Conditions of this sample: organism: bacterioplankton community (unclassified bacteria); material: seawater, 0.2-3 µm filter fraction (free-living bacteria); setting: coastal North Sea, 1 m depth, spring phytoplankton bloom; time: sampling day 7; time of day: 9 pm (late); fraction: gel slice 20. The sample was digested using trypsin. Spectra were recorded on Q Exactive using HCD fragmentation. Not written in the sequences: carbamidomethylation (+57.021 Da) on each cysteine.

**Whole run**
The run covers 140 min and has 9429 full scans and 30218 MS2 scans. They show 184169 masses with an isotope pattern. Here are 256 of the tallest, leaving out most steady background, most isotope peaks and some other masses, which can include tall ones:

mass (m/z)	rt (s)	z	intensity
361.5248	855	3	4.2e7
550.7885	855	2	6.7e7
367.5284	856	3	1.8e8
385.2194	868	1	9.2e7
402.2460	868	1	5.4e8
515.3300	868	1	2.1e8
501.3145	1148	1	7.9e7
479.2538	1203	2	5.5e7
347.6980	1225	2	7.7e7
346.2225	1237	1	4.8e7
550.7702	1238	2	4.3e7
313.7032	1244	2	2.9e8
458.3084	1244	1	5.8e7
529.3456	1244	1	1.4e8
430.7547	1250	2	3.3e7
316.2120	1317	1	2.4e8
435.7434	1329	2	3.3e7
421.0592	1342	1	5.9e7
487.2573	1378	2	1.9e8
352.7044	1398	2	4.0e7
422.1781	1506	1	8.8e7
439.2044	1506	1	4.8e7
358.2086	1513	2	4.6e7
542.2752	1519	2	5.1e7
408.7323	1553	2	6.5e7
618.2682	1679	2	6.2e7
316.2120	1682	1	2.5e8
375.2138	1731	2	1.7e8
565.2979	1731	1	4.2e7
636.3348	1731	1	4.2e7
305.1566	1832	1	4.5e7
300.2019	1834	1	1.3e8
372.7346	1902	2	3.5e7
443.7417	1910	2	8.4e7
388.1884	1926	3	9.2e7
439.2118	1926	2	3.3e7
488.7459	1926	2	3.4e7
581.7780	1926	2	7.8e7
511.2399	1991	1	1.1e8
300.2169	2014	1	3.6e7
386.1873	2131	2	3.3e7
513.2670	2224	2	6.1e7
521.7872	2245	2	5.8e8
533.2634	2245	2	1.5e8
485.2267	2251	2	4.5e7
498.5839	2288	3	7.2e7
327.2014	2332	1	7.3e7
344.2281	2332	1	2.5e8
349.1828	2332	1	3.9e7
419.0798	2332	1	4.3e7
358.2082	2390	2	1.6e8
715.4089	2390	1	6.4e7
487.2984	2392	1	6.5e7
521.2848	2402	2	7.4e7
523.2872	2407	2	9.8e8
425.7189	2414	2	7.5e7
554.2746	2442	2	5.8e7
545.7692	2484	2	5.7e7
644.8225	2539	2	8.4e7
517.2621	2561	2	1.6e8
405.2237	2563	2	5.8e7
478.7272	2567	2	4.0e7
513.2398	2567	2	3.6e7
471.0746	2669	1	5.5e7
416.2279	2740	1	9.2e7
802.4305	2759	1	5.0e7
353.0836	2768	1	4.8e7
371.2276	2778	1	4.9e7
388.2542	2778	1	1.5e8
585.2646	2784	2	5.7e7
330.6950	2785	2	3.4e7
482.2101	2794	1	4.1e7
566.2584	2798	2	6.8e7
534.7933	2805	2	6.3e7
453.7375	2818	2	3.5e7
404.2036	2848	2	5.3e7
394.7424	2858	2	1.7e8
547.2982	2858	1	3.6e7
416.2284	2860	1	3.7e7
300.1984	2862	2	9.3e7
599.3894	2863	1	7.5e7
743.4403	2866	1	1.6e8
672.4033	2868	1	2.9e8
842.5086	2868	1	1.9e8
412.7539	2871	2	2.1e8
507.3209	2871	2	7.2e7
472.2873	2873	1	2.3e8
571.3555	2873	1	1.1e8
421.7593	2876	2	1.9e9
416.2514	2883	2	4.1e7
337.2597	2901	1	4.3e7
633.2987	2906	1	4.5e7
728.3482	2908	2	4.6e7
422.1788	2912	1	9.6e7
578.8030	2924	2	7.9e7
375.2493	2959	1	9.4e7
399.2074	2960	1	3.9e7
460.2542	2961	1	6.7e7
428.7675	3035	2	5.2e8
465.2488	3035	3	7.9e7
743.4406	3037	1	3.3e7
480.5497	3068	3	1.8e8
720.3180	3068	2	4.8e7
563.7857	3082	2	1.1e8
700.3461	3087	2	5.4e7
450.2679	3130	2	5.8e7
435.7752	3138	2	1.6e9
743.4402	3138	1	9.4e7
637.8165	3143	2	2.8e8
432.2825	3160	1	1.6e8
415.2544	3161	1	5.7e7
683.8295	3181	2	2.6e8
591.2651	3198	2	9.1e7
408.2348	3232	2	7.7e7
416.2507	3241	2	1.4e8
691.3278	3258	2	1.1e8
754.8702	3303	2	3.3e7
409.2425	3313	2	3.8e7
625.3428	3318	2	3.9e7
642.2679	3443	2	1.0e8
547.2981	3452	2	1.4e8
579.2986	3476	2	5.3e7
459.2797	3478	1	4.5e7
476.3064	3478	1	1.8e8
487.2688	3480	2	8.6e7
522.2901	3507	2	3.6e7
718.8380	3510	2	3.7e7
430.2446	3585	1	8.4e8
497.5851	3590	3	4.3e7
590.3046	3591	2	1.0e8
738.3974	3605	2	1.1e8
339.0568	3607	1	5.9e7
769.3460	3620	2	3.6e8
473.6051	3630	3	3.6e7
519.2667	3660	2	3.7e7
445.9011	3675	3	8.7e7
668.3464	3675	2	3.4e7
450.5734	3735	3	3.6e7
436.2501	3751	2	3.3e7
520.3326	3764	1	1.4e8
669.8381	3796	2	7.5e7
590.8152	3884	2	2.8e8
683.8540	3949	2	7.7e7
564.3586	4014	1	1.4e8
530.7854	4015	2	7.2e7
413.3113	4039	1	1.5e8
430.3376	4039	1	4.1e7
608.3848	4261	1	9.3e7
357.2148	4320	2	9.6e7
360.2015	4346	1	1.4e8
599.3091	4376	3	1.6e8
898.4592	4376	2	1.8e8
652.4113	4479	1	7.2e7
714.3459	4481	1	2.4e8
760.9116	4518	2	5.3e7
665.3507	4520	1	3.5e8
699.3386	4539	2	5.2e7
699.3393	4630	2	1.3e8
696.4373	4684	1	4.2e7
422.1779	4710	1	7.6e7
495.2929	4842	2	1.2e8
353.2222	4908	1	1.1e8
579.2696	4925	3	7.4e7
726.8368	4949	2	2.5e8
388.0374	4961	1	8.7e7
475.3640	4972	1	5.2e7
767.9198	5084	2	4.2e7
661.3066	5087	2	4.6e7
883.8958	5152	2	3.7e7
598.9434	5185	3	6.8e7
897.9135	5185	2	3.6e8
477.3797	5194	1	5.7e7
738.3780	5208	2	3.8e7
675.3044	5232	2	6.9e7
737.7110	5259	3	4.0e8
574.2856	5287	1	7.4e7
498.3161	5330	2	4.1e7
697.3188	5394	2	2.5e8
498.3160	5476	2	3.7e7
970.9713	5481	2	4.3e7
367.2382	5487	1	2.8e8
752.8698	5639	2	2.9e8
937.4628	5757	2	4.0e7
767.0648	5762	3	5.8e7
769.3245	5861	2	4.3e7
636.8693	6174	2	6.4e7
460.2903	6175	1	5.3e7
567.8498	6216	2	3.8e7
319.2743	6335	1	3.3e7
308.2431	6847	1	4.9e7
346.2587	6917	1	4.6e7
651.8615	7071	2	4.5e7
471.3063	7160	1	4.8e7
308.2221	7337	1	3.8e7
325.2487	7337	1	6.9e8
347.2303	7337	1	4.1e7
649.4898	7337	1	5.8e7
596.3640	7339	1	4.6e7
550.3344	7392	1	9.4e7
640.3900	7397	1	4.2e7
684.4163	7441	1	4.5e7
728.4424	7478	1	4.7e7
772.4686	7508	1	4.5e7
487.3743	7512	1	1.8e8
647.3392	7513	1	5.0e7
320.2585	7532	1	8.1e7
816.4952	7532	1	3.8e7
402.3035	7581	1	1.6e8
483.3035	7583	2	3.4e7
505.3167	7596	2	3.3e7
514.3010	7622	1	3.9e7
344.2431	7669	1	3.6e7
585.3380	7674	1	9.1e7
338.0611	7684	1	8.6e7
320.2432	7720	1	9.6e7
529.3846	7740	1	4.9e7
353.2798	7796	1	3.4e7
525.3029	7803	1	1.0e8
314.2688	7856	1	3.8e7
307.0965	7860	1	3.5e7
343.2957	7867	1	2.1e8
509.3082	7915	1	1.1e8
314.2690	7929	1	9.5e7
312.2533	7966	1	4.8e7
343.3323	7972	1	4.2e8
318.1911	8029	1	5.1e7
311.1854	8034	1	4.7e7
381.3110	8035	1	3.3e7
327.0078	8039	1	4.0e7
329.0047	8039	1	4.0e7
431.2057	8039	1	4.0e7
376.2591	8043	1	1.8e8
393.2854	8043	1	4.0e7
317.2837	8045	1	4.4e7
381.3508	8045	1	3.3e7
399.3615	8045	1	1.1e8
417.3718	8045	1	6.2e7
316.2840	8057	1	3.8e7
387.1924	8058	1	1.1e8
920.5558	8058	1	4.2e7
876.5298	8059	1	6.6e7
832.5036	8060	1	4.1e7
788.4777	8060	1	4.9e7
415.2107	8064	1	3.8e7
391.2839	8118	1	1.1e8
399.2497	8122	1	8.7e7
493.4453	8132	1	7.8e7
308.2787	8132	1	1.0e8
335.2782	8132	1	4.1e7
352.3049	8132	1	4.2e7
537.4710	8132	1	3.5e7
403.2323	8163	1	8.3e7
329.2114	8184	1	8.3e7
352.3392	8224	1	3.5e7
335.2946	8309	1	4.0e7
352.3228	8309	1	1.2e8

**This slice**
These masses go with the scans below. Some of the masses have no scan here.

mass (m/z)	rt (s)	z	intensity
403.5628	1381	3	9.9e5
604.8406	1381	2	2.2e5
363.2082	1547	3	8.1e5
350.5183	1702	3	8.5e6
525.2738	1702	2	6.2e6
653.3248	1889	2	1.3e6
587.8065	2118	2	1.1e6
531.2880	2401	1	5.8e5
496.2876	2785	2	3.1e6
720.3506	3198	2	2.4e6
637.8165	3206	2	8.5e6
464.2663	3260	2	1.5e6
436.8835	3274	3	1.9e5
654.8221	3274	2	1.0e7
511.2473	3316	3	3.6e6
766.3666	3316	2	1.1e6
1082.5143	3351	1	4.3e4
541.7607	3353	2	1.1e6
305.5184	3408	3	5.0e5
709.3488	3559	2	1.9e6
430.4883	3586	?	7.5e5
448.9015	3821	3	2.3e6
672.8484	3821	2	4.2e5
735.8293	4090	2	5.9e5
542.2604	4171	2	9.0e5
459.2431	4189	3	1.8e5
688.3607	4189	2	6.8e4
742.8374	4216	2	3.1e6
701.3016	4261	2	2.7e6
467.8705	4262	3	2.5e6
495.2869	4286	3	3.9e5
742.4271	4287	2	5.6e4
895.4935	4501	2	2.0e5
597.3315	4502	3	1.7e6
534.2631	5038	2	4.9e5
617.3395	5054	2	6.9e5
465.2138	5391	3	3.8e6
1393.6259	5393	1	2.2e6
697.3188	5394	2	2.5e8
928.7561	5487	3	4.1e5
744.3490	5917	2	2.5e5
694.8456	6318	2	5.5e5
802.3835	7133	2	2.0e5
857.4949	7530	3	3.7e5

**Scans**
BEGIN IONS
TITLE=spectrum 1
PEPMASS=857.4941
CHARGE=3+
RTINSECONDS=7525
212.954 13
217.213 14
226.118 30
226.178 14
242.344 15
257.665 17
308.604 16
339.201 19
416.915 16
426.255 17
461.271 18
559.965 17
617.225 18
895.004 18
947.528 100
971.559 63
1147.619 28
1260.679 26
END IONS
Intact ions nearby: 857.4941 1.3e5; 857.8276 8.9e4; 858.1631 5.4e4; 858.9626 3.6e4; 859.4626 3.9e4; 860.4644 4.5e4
Fragment annotation:
461.271 → y4
947.528 → y8
1147.619 → y10
971.559 → b10
226.118 → internal-PAG
339.201 → internal-AAVP
Putative peptide: LLGVLSM(ox)AAVPAGLITVPFLESINK as its M+1 isotope
Confidence in the match: 0.60

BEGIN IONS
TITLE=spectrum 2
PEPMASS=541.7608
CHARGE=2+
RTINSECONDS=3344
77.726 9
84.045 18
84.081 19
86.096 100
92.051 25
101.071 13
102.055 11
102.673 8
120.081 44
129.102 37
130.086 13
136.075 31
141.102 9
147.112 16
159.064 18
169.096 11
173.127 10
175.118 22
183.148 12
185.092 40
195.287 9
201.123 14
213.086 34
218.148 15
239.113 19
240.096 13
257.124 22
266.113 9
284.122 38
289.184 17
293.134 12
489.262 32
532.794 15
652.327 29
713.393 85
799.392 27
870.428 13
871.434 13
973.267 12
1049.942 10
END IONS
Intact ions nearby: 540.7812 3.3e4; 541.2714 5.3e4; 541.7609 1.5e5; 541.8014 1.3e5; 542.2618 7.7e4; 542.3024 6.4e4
Fragment annotation:
147.112 → y1
218.148 → y2
289.184 → y3
489.262 → y5
652.327 → y6
799.392 → y7
870.428 → y8
213.086 → b2
284.122 → b3
129.102 → y1-H2O
130.086 → y1-NH3
201.123 → y2-NH3
266.113 → b3-H2O
185.092 → a2
141.102 → internal-PA-CO
169.096 → internal-PA
84.045 → immonium E-H2O
84.081 → immonium K-NH3
102.055 → immonium E
120.081 → immonium F
136.075 → immonium Y
871.434 → y8 isotope
Putative peptide: DPAFYAEAAK
Confidence in the match: 0.99

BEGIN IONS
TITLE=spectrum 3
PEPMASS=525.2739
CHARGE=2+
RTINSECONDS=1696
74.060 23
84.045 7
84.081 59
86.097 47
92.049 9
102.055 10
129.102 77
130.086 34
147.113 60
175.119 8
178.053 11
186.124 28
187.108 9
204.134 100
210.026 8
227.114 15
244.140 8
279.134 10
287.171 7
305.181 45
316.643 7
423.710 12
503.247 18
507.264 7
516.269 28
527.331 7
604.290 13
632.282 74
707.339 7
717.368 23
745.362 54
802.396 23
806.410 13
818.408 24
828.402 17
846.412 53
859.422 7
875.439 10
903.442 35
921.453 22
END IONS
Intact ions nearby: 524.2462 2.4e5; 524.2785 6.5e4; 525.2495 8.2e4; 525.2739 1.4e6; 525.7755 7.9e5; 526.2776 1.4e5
Fragment annotation:
147.113 → y1
204.134 → y2
305.181 → y3
707.339 → y6
806.410 → y7
244.140 → b2
632.282 → b5
316.643 → b5 2+
745.362 → b6
846.412 → b7
423.710 → b7 2+
903.442 → b8
129.102 → y1-H2O
130.086 → y1-NH3
186.124 → y2-H2O
187.108 → y2-NH3
287.171 → y3-H2O
227.114 → b2-NH3
828.402 → b7-H2O
604.290 → a5
717.368 → a6
875.439 → a8
516.269 → parent-H2O 2+
74.060 → immonium T
84.045 → immonium E-H2O
84.081 → immonium K-NH3
86.097 → immonium L/I
102.055 → immonium E
Putative peptide: SRVCELTGK
Confidence in the match: 0.99

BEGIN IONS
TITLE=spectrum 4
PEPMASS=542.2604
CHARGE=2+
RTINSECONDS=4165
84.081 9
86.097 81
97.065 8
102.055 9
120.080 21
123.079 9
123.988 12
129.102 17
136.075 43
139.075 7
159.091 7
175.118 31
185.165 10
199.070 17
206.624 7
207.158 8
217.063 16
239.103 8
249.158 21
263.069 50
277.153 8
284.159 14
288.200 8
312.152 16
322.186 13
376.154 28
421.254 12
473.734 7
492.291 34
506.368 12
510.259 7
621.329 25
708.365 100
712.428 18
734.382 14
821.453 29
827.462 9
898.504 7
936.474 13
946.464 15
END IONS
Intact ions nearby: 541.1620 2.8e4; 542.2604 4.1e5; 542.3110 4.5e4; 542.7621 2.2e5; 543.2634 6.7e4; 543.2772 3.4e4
Fragment annotation:
175.118 → y1
322.186 → y2
421.254 → y3
492.291 → y4
621.329 → y5
708.365 → y6
821.453 → y7
936.474 → y8
263.069 → b2
376.154 → b3
199.070 → b2-CH4SO
312.152 → b3-CH4SO
510.259 → parent-CH4SO 2+
86.097 → immonium L/I
102.055 → immonium E
120.080 → immonium F
Putative peptide: M(ox)DLSEAVFR
Confidence in the match: 0.99

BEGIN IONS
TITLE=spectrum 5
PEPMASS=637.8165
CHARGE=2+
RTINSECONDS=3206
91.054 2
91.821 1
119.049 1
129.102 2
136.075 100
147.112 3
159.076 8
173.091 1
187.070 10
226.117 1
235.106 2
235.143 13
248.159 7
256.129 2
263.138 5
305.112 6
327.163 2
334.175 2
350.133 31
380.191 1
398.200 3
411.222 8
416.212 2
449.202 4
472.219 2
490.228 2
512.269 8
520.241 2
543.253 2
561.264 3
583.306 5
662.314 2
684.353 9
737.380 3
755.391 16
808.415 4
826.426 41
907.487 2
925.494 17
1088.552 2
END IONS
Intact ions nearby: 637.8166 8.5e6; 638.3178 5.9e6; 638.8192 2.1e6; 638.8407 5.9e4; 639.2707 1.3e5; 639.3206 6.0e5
Fragment annotation:
147.112 → y1
248.159 → y2
411.222 → y3
512.269 → y4
583.306 → y5
684.353 → y6
755.391 → y7
826.426 → y8
925.494 → y9
1088.552 → y10
187.070 → b2
350.133 → b3
449.202 → b4
520.241 → b5
129.102 → y1-H2O
737.380 → y7-H2O
808.415 → y8-H2O
907.487 → y9-H2O
159.076 → a2
173.091 → internal-AT
235.106 → internal-AY
235.143 → internal-YV-CO
263.138 → internal-YV
334.175 → internal-AYV
136.075 → immonium Y
Putative peptide: DAYVAATATYTK
Confidence in the match: 0.99

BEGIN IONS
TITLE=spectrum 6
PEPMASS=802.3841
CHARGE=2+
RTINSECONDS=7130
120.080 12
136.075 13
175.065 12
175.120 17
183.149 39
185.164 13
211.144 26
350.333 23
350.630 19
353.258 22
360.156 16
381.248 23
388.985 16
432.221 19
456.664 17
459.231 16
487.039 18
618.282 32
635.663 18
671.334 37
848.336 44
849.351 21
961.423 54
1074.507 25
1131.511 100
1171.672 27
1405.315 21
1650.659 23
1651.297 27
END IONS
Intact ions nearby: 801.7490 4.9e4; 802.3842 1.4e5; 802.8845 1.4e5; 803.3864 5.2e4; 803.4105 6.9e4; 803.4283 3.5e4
Fragment annotation:
175.120 → y1
432.221 → y3
618.282 → y5
848.336 → y7
961.423 → y8
1074.507 → y9
1131.511 → y10
671.334 → y12 2+
360.156 → b3
183.149 → internal-PL-CO
211.144 → internal-PL
381.248 → internal-PLGL
120.080 → immonium F
Putative peptide: FDPLGLLDDADQER
Confidence in the match: 0.99

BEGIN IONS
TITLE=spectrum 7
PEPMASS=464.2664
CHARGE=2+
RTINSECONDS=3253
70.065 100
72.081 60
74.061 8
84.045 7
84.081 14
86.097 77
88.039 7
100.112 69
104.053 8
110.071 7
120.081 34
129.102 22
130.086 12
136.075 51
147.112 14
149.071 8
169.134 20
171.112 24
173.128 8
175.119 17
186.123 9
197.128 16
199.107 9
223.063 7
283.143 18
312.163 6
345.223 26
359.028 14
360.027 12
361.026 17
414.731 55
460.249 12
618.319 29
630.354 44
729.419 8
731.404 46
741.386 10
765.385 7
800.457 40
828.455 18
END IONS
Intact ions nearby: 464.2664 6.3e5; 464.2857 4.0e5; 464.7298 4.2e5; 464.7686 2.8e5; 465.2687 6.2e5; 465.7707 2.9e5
Fragment annotation:
175.119 → y1
345.223 → y3
460.249 → y4
630.354 → y6
731.404 → y7
828.455 → y8
414.731 → y8 2+
197.128 → b2
169.134 → a2
171.112 → internal-GI
199.107 → internal-PT
70.065 → immonium P
72.081 → immonium V
74.061 → immonium T
86.097 → immonium L/I
88.039 → immonium D
Putative peptide: VPTGIDGIR
Confidence in the match: 0.99

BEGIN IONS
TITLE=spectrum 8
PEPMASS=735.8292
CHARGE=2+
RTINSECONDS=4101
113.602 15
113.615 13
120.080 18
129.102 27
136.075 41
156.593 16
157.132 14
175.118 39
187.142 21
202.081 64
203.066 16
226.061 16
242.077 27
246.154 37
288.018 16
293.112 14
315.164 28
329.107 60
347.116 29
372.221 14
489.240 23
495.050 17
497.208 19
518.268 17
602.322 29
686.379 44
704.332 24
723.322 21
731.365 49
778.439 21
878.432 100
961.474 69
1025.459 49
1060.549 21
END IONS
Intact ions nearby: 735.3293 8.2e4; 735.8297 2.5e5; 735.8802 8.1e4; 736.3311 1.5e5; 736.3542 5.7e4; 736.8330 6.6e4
Fragment annotation:
175.118 → y1
246.154 → y2
489.240 → y4
602.322 → y5
731.365 → y6
878.432 → y7
1025.459 → y8
203.066 → b2
347.116 → b4
961.474 → y8-CH4SO
242.077 → b3-H2O
329.107 → b4-H2O
120.080 → immonium F
Putative peptide: DSGSVM(ox)FELNEAR
Confidence in the match: 0.99

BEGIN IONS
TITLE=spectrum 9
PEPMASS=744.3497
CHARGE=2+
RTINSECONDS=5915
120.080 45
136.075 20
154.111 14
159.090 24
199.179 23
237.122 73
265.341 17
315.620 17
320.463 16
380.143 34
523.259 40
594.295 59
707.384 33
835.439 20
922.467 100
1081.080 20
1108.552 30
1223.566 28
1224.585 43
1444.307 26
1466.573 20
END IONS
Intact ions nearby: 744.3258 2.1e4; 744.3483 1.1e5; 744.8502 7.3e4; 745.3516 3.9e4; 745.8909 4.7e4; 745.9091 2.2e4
Fragment annotation:
523.259 → y4
594.295 → y5
707.384 → y6
835.439 → y7
922.467 → y8
1108.552 → y9
1223.566 → y10
380.143 → b3
237.122 → a2
120.080 → immonium F
136.075 → immonium Y
159.090 → immonium W
Putative peptide: TYDWSQIANFSR
Confidence in the match: 0.99

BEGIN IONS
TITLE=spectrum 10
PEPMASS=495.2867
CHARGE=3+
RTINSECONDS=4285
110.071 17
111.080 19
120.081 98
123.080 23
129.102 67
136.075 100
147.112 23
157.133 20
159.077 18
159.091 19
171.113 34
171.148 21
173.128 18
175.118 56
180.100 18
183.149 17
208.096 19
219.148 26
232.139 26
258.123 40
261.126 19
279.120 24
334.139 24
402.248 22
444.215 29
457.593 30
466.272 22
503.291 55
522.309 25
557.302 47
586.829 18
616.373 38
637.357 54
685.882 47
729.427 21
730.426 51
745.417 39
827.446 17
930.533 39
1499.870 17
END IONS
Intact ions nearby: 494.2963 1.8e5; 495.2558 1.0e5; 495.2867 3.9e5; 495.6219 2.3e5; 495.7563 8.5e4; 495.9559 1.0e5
Fragment annotation:
175.118 → y1
402.248 → y3
503.291 → y4
616.373 → y5
745.417 → y6
930.533 → y8
522.309 → y9 2+
586.829 → y10 2+
637.357 → y11 2+
685.882 → y12 2+
457.593 → y12 3+
183.149 → a2
Putative peptide: IPTELGKEITLNR
Confidence in the match: 0.99

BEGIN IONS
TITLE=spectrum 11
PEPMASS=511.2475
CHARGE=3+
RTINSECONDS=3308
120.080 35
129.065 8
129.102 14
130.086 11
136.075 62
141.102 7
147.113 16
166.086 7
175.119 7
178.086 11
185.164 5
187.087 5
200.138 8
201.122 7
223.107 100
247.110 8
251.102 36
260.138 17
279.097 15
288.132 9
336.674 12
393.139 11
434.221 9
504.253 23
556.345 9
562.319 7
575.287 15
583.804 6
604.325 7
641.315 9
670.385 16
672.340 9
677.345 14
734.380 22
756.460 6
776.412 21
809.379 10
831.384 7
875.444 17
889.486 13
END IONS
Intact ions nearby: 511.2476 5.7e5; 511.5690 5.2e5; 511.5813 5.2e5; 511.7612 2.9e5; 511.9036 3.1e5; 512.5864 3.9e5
Fragment annotation:
147.113 → y1
434.221 → y4
562.319 → y5
677.345 → y6
776.412 → y7
889.486 → y8
583.804 → y10 2+
641.315 → y11 2+
251.102 → b2
129.102 → y1-H2O
130.086 → y1-NH3
575.287 → y10-NH3 2+
223.107 → a2
279.097 → internal-YD
393.139 → internal-DYN
136.075 → immonium Y
Putative peptide: SYDYNLVDKSAEK
Confidence in the match: 0.99

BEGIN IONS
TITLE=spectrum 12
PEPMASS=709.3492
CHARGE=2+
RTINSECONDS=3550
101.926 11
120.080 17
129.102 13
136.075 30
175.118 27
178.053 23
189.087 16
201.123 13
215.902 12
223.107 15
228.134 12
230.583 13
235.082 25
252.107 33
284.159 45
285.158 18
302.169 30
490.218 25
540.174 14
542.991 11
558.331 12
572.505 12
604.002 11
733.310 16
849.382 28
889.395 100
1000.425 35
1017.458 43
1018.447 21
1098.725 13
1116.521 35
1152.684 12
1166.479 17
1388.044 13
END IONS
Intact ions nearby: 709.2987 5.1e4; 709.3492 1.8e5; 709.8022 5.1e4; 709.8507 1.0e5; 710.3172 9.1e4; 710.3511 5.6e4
Fragment annotation:
175.118 → y1
490.218 → y4
733.310 → y6
889.395 → y8
1017.458 → y9
1116.521 → y10
189.087 → b2
302.169 → b3
1000.425 → y9-NH3
284.159 → b3-H2O
201.123 → internal-SI
228.134 → internal-VQ
Putative peptide: TSIVQGVQDAEDR
Confidence in the match: 0.99

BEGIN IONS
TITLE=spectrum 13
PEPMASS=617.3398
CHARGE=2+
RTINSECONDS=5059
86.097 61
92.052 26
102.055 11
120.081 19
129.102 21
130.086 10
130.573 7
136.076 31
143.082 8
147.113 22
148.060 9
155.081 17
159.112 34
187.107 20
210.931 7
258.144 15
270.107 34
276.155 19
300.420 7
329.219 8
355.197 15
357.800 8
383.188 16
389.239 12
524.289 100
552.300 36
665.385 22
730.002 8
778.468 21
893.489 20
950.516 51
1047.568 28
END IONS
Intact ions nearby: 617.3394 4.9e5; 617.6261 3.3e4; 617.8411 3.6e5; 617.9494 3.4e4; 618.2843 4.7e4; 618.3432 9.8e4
Fragment annotation: no assignments
Putative peptide: no reliable match

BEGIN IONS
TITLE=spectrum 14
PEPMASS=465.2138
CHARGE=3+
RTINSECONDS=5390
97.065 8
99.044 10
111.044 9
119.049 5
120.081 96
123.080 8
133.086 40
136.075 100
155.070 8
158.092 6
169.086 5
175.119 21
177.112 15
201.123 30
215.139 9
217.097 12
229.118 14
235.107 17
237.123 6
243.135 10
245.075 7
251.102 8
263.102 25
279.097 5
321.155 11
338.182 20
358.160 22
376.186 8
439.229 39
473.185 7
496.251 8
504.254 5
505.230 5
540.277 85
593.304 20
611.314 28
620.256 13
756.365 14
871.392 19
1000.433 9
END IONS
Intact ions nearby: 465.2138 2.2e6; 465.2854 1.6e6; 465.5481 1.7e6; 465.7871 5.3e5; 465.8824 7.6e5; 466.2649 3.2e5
Fragment annotation:
175.119 → y1
338.182 → y2
439.229 → y3
540.277 → y4
611.314 → y5
263.102 → b2
376.186 → b3
505.230 → b4
620.256 → b5
158.092 → y1-NH3
321.155 → y2-NH3
593.304 → y5-H2O
756.365 → y6-H2O
871.392 → y7-H2O
1000.433 → y8-H2O
235.107 → a2
201.123 → internal-DL-CO
215.139 → internal-LE-CO
229.118 → internal-DL
243.135 → internal-LE
245.075 → internal-ED
251.102 → internal-DY-CO
279.097 → internal-DY
358.160 → internal-DLE
473.185 → internal-DLED
120.081 → immonium F
136.075 → immonium Y
Putative peptide: FDLEDYATTYR
Confidence in the match: 0.99

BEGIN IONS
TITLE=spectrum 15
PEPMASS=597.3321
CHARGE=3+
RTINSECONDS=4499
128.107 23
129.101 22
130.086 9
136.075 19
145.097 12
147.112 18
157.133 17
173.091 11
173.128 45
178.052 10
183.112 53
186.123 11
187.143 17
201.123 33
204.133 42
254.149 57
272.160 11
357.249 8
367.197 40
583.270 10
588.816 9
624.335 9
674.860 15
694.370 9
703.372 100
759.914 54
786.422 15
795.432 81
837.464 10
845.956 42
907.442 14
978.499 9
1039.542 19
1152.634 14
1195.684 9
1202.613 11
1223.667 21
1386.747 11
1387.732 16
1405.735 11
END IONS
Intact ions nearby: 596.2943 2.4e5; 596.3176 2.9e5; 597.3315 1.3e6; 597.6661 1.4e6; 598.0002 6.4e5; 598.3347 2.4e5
Fragment annotation:
147.112 → y1
204.133 → y2
367.197 → y3
583.270 → y5
907.442 → y8
588.816 → y10 2+
624.335 → y11 2+
674.860 → y12 2+
1405.735 → y13
703.372 → y13 2+
759.914 → y14 2+
795.432 → y15 2+
845.956 → y16 2+
201.123 → b2
272.160 → b3
129.101 → y1-H2O
130.086 → y1-NH3
186.123 → y2-H2O
1387.732 → y13-H2O
694.370 → y13-H2O 2+
786.422 → y15-H2O 2+
183.112 → b2-H2O
254.149 → b3-H2O
173.128 → a2
145.097 → internal-TA-CO
173.091 → internal-TA
136.075 → immonium Y
Putative peptide: VTALGTALRPLNSEYGK
Confidence in the match: 0.99

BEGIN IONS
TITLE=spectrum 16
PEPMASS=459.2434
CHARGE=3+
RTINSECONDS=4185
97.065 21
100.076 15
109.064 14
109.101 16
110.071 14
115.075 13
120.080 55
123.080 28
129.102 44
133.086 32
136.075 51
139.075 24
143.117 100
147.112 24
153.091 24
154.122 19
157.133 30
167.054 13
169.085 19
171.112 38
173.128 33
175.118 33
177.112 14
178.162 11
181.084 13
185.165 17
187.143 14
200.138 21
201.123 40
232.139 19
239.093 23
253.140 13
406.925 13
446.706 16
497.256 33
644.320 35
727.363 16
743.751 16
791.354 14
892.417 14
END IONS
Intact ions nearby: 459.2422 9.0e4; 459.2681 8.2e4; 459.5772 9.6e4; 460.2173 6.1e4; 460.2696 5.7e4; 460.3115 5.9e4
Fragment annotation:
175.118 → y1
232.139 → y2
497.256 → y4
644.320 → y5
791.354 → y6
446.706 → y7 2+
171.112 → b2
727.363 → y6-CH4SO
143.117 → a2
110.071 → immonium H
120.080 → immonium F
Putative peptide: AVLSLTM(ox)FHQGR
Confidence in the match: 0.99

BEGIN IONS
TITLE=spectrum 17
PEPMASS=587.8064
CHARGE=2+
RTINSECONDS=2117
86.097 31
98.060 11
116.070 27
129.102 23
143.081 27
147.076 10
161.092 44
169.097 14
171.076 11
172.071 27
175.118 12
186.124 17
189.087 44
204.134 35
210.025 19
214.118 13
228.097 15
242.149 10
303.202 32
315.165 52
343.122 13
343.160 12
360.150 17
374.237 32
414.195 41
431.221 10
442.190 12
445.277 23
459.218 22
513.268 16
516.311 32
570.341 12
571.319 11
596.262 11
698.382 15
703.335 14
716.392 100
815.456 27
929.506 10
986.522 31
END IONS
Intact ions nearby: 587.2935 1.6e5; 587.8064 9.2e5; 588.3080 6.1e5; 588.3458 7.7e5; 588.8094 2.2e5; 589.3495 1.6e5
Fragment annotation:
204.134 → y2
303.202 → y3
374.237 → y4
815.456 → y9
929.506 → y10
986.522 → y11
189.087 → b2
360.150 → b4
129.102 → y1-H2O
186.124 → y2-H2O
171.076 → b2-H2O
228.097 → b3-H2O
343.122 → b4-NH3
161.092 → a2
242.149 → internal-AAV
343.160 → internal-AEAA
Putative peptide: STGNAEAAVAVGK
Confidence in the match: 0.99

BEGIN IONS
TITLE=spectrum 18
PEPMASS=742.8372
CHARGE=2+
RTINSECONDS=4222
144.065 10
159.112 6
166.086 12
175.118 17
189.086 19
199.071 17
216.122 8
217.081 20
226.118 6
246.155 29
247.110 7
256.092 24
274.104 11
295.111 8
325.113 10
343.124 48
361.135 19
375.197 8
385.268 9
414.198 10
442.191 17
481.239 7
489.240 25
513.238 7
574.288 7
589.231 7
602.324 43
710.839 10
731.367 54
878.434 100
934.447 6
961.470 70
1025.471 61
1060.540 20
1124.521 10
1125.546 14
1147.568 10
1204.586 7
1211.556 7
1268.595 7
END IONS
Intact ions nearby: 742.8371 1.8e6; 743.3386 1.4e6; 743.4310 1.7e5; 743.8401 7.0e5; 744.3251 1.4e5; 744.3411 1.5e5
Fragment annotation: no assignments
Putative peptide: unidentified

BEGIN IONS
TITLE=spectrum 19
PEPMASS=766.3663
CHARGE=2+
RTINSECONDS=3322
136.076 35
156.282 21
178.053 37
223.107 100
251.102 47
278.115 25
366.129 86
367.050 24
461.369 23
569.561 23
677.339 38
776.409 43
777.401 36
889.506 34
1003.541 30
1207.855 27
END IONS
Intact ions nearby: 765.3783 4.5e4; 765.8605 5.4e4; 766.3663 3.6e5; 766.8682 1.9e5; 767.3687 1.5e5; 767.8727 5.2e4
Same neutral mass as scan 11, in a different charge state and at about the same time. Recurring here: scan 11's b2, y6, y7 and y8.
Fragment annotation:
677.339 → y6
776.409 → y7
889.506 → y8
1003.541 → y9
251.102 → b2
366.129 → b3
223.107 → a2
278.115 → internal-YN
136.076 → immonium Y
Putative peptide: SYDYNLVDKSAEK
Confidence in the match: 0.99

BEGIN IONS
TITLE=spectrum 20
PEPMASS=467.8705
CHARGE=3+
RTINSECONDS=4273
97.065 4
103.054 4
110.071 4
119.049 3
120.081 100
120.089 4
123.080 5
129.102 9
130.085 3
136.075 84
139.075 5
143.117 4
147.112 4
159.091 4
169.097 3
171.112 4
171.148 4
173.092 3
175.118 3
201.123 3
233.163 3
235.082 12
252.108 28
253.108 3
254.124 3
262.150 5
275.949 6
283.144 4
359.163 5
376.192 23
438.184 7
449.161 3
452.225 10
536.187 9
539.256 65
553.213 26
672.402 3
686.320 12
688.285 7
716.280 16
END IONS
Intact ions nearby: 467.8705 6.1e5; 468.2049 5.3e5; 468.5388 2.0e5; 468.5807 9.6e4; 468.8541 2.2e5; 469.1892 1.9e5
Fragment annotation:
262.150 → y2
376.192 → y3
539.256 → y4
686.320 → y5
252.108 → b2
438.184 → b3
553.213 → b4
716.280 → b5
359.163 → y3-NH3
235.082 → b2-NH3
536.187 → b4-NH3
688.285 → a5
110.071 → immonium H
120.081 → immonium F
136.075 → immonium Y
159.091 → immonium W
Putative peptide: NHWDYFYNRS
Confidence in the match: 0.99

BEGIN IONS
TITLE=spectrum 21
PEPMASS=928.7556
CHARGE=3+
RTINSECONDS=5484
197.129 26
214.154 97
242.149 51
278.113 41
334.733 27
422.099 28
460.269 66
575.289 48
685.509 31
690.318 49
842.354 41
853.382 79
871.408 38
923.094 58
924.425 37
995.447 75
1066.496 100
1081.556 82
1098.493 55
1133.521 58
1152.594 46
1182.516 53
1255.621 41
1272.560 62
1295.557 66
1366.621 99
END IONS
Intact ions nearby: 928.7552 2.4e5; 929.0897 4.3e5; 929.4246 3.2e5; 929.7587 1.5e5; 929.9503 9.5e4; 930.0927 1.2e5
Fragment annotation:
460.269 → y3
575.289 → y4
690.318 → y5
853.382 → y6
924.425 → y7
995.447 → y8
1066.496 → y9
1295.557 → y11
1366.621 → y12
1133.521 → y20 2+
242.149 → b2
1272.560 → b11-H2O
214.154 → a2
923.094 → parent-NH3 3+
278.113 → internal-YN
Putative peptide: QLYNASADTYYKANDAAAYDDWVR
Confidence in the match: 0.90

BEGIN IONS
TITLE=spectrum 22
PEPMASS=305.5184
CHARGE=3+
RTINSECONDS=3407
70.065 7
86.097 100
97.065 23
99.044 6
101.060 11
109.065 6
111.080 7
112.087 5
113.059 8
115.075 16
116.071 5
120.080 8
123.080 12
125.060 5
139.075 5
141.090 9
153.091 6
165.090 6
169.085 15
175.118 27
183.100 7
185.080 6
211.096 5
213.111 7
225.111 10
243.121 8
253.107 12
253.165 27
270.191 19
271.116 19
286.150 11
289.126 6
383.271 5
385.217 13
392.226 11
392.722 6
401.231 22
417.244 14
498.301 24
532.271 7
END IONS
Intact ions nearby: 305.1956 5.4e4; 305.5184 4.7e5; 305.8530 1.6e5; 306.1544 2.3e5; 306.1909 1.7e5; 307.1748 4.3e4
Fragment annotation: no assignments
Putative peptide: no reliable match

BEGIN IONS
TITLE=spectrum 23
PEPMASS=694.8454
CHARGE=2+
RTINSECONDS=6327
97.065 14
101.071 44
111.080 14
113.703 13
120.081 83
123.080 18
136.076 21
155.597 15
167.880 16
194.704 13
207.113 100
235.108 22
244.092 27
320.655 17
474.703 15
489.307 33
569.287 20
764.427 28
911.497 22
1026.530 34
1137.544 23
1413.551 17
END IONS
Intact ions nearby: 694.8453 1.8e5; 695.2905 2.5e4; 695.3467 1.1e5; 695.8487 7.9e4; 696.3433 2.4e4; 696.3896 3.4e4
Fragment annotation:
489.307 → y4
764.427 → y6
911.497 → y7
1026.530 → y8
235.108 → b2
1137.544 → y9-NH3
569.287 → y9-NH3 2+
207.113 → a2
244.092 → internal-QD
101.071 → immonium Q
120.081 → immonium F
Putative peptide: SFQDFFQLQTK
Confidence in the match: 0.99

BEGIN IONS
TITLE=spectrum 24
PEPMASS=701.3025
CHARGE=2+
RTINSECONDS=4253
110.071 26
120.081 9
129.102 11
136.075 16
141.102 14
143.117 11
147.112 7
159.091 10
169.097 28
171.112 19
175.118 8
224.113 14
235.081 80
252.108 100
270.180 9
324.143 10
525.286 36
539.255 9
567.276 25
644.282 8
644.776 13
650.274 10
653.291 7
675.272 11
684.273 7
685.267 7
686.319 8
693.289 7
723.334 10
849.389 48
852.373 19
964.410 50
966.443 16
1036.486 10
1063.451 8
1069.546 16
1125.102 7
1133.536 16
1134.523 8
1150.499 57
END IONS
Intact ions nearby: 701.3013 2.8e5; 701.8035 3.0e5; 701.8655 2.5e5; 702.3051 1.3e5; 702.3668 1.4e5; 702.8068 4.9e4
Same neutral mass as scan 20, at another charge and at about the same time. Shared peaks include scan 20's b2, y4 and y5.
Fragment annotation:
539.255 → y4
686.319 → y5
849.389 → y6
964.410 → y7
1150.499 → y8
644.282 → y9 2+
252.108 → b2
235.081 → b2-NH3
224.113 → a2
324.143 → internal-HW
110.071 → immonium H
120.081 → immonium F
136.075 → immonium Y
159.091 → immonium W
Putative peptide: NHWDYFYNRS
Confidence in the match: 0.99

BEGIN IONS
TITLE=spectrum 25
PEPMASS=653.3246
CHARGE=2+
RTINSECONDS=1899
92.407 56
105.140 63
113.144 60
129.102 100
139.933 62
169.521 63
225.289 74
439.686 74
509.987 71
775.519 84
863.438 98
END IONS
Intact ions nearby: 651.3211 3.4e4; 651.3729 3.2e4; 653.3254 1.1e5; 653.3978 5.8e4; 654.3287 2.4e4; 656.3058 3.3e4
Fragment annotation:
863.438 → y7
Putative peptide: KNAEKQDSTER
Confidence in the match: 0.30

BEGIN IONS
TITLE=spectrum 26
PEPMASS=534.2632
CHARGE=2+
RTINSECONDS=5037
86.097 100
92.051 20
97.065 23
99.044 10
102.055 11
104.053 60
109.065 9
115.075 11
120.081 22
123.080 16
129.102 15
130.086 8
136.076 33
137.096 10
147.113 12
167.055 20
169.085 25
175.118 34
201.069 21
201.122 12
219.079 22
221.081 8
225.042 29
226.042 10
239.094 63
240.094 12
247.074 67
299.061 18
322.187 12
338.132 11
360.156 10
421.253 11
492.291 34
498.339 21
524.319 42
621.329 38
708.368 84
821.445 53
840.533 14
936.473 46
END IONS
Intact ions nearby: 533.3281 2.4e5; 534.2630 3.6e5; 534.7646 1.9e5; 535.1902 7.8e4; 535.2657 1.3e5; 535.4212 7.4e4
Relative to scan 4, this peptide measures about 15.99 Da lighter. Shared peaks include that scan's y1, y2, y3, y4, y5, y6, y7 and y8. Moved by the same mass: that scan's b2 to 247.074, b3 to 360.156.
Fragment annotation:
175.118 → y1
322.187 → y2
421.253 → y3
492.291 → y4
621.329 → y5
708.368 → y6
821.445 → y7
936.473 → y8
247.074 → b2
360.156 → b3
219.079 → a2
201.122 → internal-LS
86.097 → immonium L/I
102.055 → immonium E
104.053 → immonium M
120.081 → immonium F
Putative peptide: MDLSEAVFR
Confidence in the match: 0.99

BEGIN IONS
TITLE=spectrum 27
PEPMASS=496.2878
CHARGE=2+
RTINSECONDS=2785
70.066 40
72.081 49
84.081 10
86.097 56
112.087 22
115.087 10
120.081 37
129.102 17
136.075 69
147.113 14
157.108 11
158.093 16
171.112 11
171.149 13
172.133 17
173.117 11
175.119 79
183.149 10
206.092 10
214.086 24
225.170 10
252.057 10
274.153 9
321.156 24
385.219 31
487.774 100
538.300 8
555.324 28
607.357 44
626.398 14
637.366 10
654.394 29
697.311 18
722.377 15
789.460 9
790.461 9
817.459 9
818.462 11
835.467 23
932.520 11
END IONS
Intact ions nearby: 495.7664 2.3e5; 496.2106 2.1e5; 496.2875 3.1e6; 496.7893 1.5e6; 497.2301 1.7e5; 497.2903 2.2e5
Fragment annotation:
175.119 → y1
607.357 → y5
722.377 → y6
835.467 → y7
385.219 → b3
555.324 → b5
654.394 → b6
817.459 → b7
157.108 → y1-H2O
158.093 → y1-NH3
321.156 → y2-NH3
538.300 → b5-NH3
637.366 → b6-NH3
626.398 → a6
789.460 → a7
487.774 → parent-NH3 2+
171.112 → internal-AV
72.081 → immonium V
86.097 → immonium L/I
112.087 → immonium R-NH3
136.075 → immonium Y
790.461 → a7 isotope
Putative peptide: RLDAVVYR
Confidence in the match: 0.99

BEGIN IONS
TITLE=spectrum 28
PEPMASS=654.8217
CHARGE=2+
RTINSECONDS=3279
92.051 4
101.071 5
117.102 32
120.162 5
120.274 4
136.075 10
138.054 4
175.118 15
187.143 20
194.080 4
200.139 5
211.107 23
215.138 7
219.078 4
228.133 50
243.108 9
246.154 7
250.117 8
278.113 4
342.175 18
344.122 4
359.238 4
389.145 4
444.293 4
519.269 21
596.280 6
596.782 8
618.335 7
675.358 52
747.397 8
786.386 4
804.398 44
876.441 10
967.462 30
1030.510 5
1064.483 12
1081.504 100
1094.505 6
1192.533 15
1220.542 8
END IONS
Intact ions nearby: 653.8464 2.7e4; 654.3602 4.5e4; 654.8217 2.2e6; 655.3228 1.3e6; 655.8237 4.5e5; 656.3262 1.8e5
Fragment annotation:
175.118 → y1
246.154 → y2
359.238 → y3
519.269 → y4
618.335 → y5
675.358 → y6
804.398 → y7
967.462 → y8
1081.504 → y9
228.133 → b2
342.175 → b3
786.386 → y7-H2O
1064.483 → y9-NH3
1192.533 → y10-NH3
596.280 → y10-H2O 2+
211.107 → b2-NH3
200.139 → a2
243.108 → internal-QN
250.117 → internal-NY-CO
278.113 → internal-NY
101.071 → immonium Q
136.075 → immonium Y
596.782 → y10-H2O 2+ isotope
Putative peptide: VQNYEGVCIAR
Confidence in the match: 0.99
Likely co-fragmented peptide: TIAM(ox)ESTDGLVR [z=2] - b2 215.138, y4 444.293, y7 747.397, y8 876.441, y10 1094.505

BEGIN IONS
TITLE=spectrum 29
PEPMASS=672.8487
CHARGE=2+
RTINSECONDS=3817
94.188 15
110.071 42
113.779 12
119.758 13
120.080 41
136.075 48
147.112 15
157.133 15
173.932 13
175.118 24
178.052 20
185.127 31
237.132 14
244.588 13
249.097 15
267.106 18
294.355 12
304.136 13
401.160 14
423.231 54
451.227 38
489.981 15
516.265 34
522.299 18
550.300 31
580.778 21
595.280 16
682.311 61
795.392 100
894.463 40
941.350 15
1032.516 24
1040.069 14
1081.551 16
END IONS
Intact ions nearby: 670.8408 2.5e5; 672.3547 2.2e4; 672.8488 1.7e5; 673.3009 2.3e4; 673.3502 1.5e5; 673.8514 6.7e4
Fragment annotation:
175.118 → y1
423.231 → y3
595.280 → y5
682.311 → y6
795.392 → y7
894.463 → y8
516.265 → y9 2+
185.127 → b2
451.227 → b4
550.300 → b5
157.133 → a2
522.299 → a5
237.132 → internal-HV
249.097 → internal-EH-H2O
267.106 → internal-EH
110.071 → immonium H
120.080 → immonium F
Putative peptide: IAEHVLSGDFTR
Confidence in the match: 0.99

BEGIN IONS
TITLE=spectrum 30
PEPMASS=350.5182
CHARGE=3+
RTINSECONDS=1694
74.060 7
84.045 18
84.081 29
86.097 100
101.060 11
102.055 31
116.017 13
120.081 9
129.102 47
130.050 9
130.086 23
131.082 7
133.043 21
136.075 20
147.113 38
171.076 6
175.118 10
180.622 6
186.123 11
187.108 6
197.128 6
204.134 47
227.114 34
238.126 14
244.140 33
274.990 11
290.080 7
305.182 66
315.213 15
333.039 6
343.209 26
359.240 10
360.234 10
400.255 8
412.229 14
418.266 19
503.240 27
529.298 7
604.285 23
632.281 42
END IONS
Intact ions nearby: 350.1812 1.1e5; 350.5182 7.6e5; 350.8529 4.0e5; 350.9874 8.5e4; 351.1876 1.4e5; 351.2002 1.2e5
Same neutral mass as scan 3, at another charge and at about the same time. Recurring here: scan 3's b2, b5, y1, y2 and y3.
Fragment annotation:
147.113 → y1
74.060 → y1 2+
204.134 → y2
305.182 → y3
418.266 → y4
244.140 → b2
343.209 → b3
503.240 → b4
632.281 → b5
129.102 → y1-H2O
130.086 → y1-NH3
186.123 → y2-H2O
187.108 → y2-NH3
400.255 → y4-H2O
529.298 → y5-H2O
227.114 → b2-NH3
315.213 → a3
604.285 → a5
290.080 → internal-CE
84.045 → immonium E-H2O
84.081 → immonium K-NH3
86.097 → immonium L/I
102.055 → immonium E
133.043 → immonium C(cam)
Putative peptide: SRVCELTGK
Confidence in the match: 0.99

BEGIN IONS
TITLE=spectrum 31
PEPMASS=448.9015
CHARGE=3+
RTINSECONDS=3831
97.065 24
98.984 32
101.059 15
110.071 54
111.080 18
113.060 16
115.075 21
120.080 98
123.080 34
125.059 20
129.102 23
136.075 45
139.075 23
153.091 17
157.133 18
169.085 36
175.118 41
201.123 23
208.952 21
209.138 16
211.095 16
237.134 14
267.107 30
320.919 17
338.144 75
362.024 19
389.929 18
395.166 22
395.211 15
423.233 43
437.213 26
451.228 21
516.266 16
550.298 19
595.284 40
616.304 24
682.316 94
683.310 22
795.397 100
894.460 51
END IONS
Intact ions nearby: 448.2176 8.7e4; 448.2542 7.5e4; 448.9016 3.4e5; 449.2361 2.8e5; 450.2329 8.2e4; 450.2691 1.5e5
The same neutral mass as scan 29, at another charge and at about the same time. Recurring here: that scan's b5, y1, y3, y5, y6, y7, y8 and y9 2+.
Fragment annotation:
175.118 → y1
423.233 → y3
595.284 → y5
682.316 → y6
795.397 → y7
894.460 → y8
516.266 → y9 2+
616.304 → y11 2+
451.228 → b4
550.298 → b5
395.211 → b8-H2O 2+
157.133 → a2
201.123 → internal-LS
209.138 → internal-HV-CO
237.134 → internal-HV
267.107 → internal-EH
338.144 → internal-AEH
437.213 → internal-AEHV
110.071 → immonium H
120.080 → immonium F
Putative peptide: IAEHVLSGDFTR
Confidence in the match: 0.99

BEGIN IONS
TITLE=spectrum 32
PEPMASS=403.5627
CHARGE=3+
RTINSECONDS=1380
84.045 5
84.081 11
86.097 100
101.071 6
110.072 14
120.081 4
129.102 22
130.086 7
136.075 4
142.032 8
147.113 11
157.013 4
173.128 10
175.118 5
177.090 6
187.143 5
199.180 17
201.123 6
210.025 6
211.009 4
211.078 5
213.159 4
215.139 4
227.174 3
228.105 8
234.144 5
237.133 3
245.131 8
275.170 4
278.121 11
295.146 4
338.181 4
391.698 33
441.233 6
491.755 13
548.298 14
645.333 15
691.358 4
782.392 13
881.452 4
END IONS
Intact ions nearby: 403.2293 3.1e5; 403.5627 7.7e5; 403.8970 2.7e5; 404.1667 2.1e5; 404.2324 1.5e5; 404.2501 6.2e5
Fragment annotation:
147.113 → y1
275.170 → y2
645.333 → y5
782.392 → y6
391.698 → y6 2+
881.452 → y7
441.233 → y7 2+
491.755 → y8 2+
548.298 → y9 2+
227.174 → b2
129.102 → y1-H2O
130.086 → y1-NH3
199.180 → a2
173.128 → internal-TV-CO
187.143 → internal-LT-CO
201.123 → internal-TV
215.139 → internal-LT
237.133 → internal-VH
338.181 → internal-TVH
84.045 → immonium Q-NH3
84.081 → immonium K-NH3
86.097 → immonium L/I
101.071 → immonium Q
110.072 → immonium H
Putative peptide: ILTVHNQQQK
Confidence in the match: 0.99

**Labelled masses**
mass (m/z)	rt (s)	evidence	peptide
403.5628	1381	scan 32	ILTVHNQQQK
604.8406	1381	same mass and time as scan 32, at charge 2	ILTVHNQQQK
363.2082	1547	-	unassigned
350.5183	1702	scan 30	SRVCELTGK
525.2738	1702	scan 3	SRVCELTGK
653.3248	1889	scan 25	KNAEKQDSTER (only a guess)
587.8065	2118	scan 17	STGNAEAAVAVGK
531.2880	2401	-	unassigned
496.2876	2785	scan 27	RLDAVVYR
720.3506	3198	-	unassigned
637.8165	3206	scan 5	DAYVAATATYTK
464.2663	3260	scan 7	VPTGIDGIR
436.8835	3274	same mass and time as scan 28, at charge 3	VQNYEGVCIAR
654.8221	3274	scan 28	VQNYEGVCIAR
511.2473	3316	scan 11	SYDYNLVDKSAEK
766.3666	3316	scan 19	SYDYNLVDKSAEK
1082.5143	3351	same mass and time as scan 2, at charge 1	DPAFYAEAAK
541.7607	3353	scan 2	DPAFYAEAAK
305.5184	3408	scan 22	unassigned
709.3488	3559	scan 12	TSIVQGVQDAEDR
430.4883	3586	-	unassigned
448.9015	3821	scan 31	IAEHVLSGDFTR
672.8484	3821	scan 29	IAEHVLSGDFTR
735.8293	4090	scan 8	DSGSVM(ox)FELNEAR
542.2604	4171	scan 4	M(ox)DLSEAVFR
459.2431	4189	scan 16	AVLSLTM(ox)FHQGR
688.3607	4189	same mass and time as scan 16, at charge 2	AVLSLTM(ox)FHQGR
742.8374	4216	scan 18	unassigned
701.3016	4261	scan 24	NHWDYFYNRS
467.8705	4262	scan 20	NHWDYFYNRS
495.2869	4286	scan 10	IPTELGKEITLNR
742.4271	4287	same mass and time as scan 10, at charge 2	IPTELGKEITLNR
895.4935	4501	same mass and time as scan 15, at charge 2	VTALGTALRPLNSEYGK
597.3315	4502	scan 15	VTALGTALRPLNSEYGK
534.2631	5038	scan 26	MDLSEAVFR
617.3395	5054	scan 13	unassigned
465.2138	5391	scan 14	FDLEDYATTYR
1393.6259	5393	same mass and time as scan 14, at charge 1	FDLEDYATTYR
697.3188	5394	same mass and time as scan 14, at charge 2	FDLEDYATTYR
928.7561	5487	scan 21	QLYNASADTYYKANDAAAYDDWVR
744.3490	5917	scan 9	TYDWSQIANFSR
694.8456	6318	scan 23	SFQDFFQLQTK
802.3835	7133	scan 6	FDPLGLLDDADQER
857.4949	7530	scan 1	LLGVLSM(ox)AAVPAGLITVPFLESINK as its M+1 isotope (uncertain)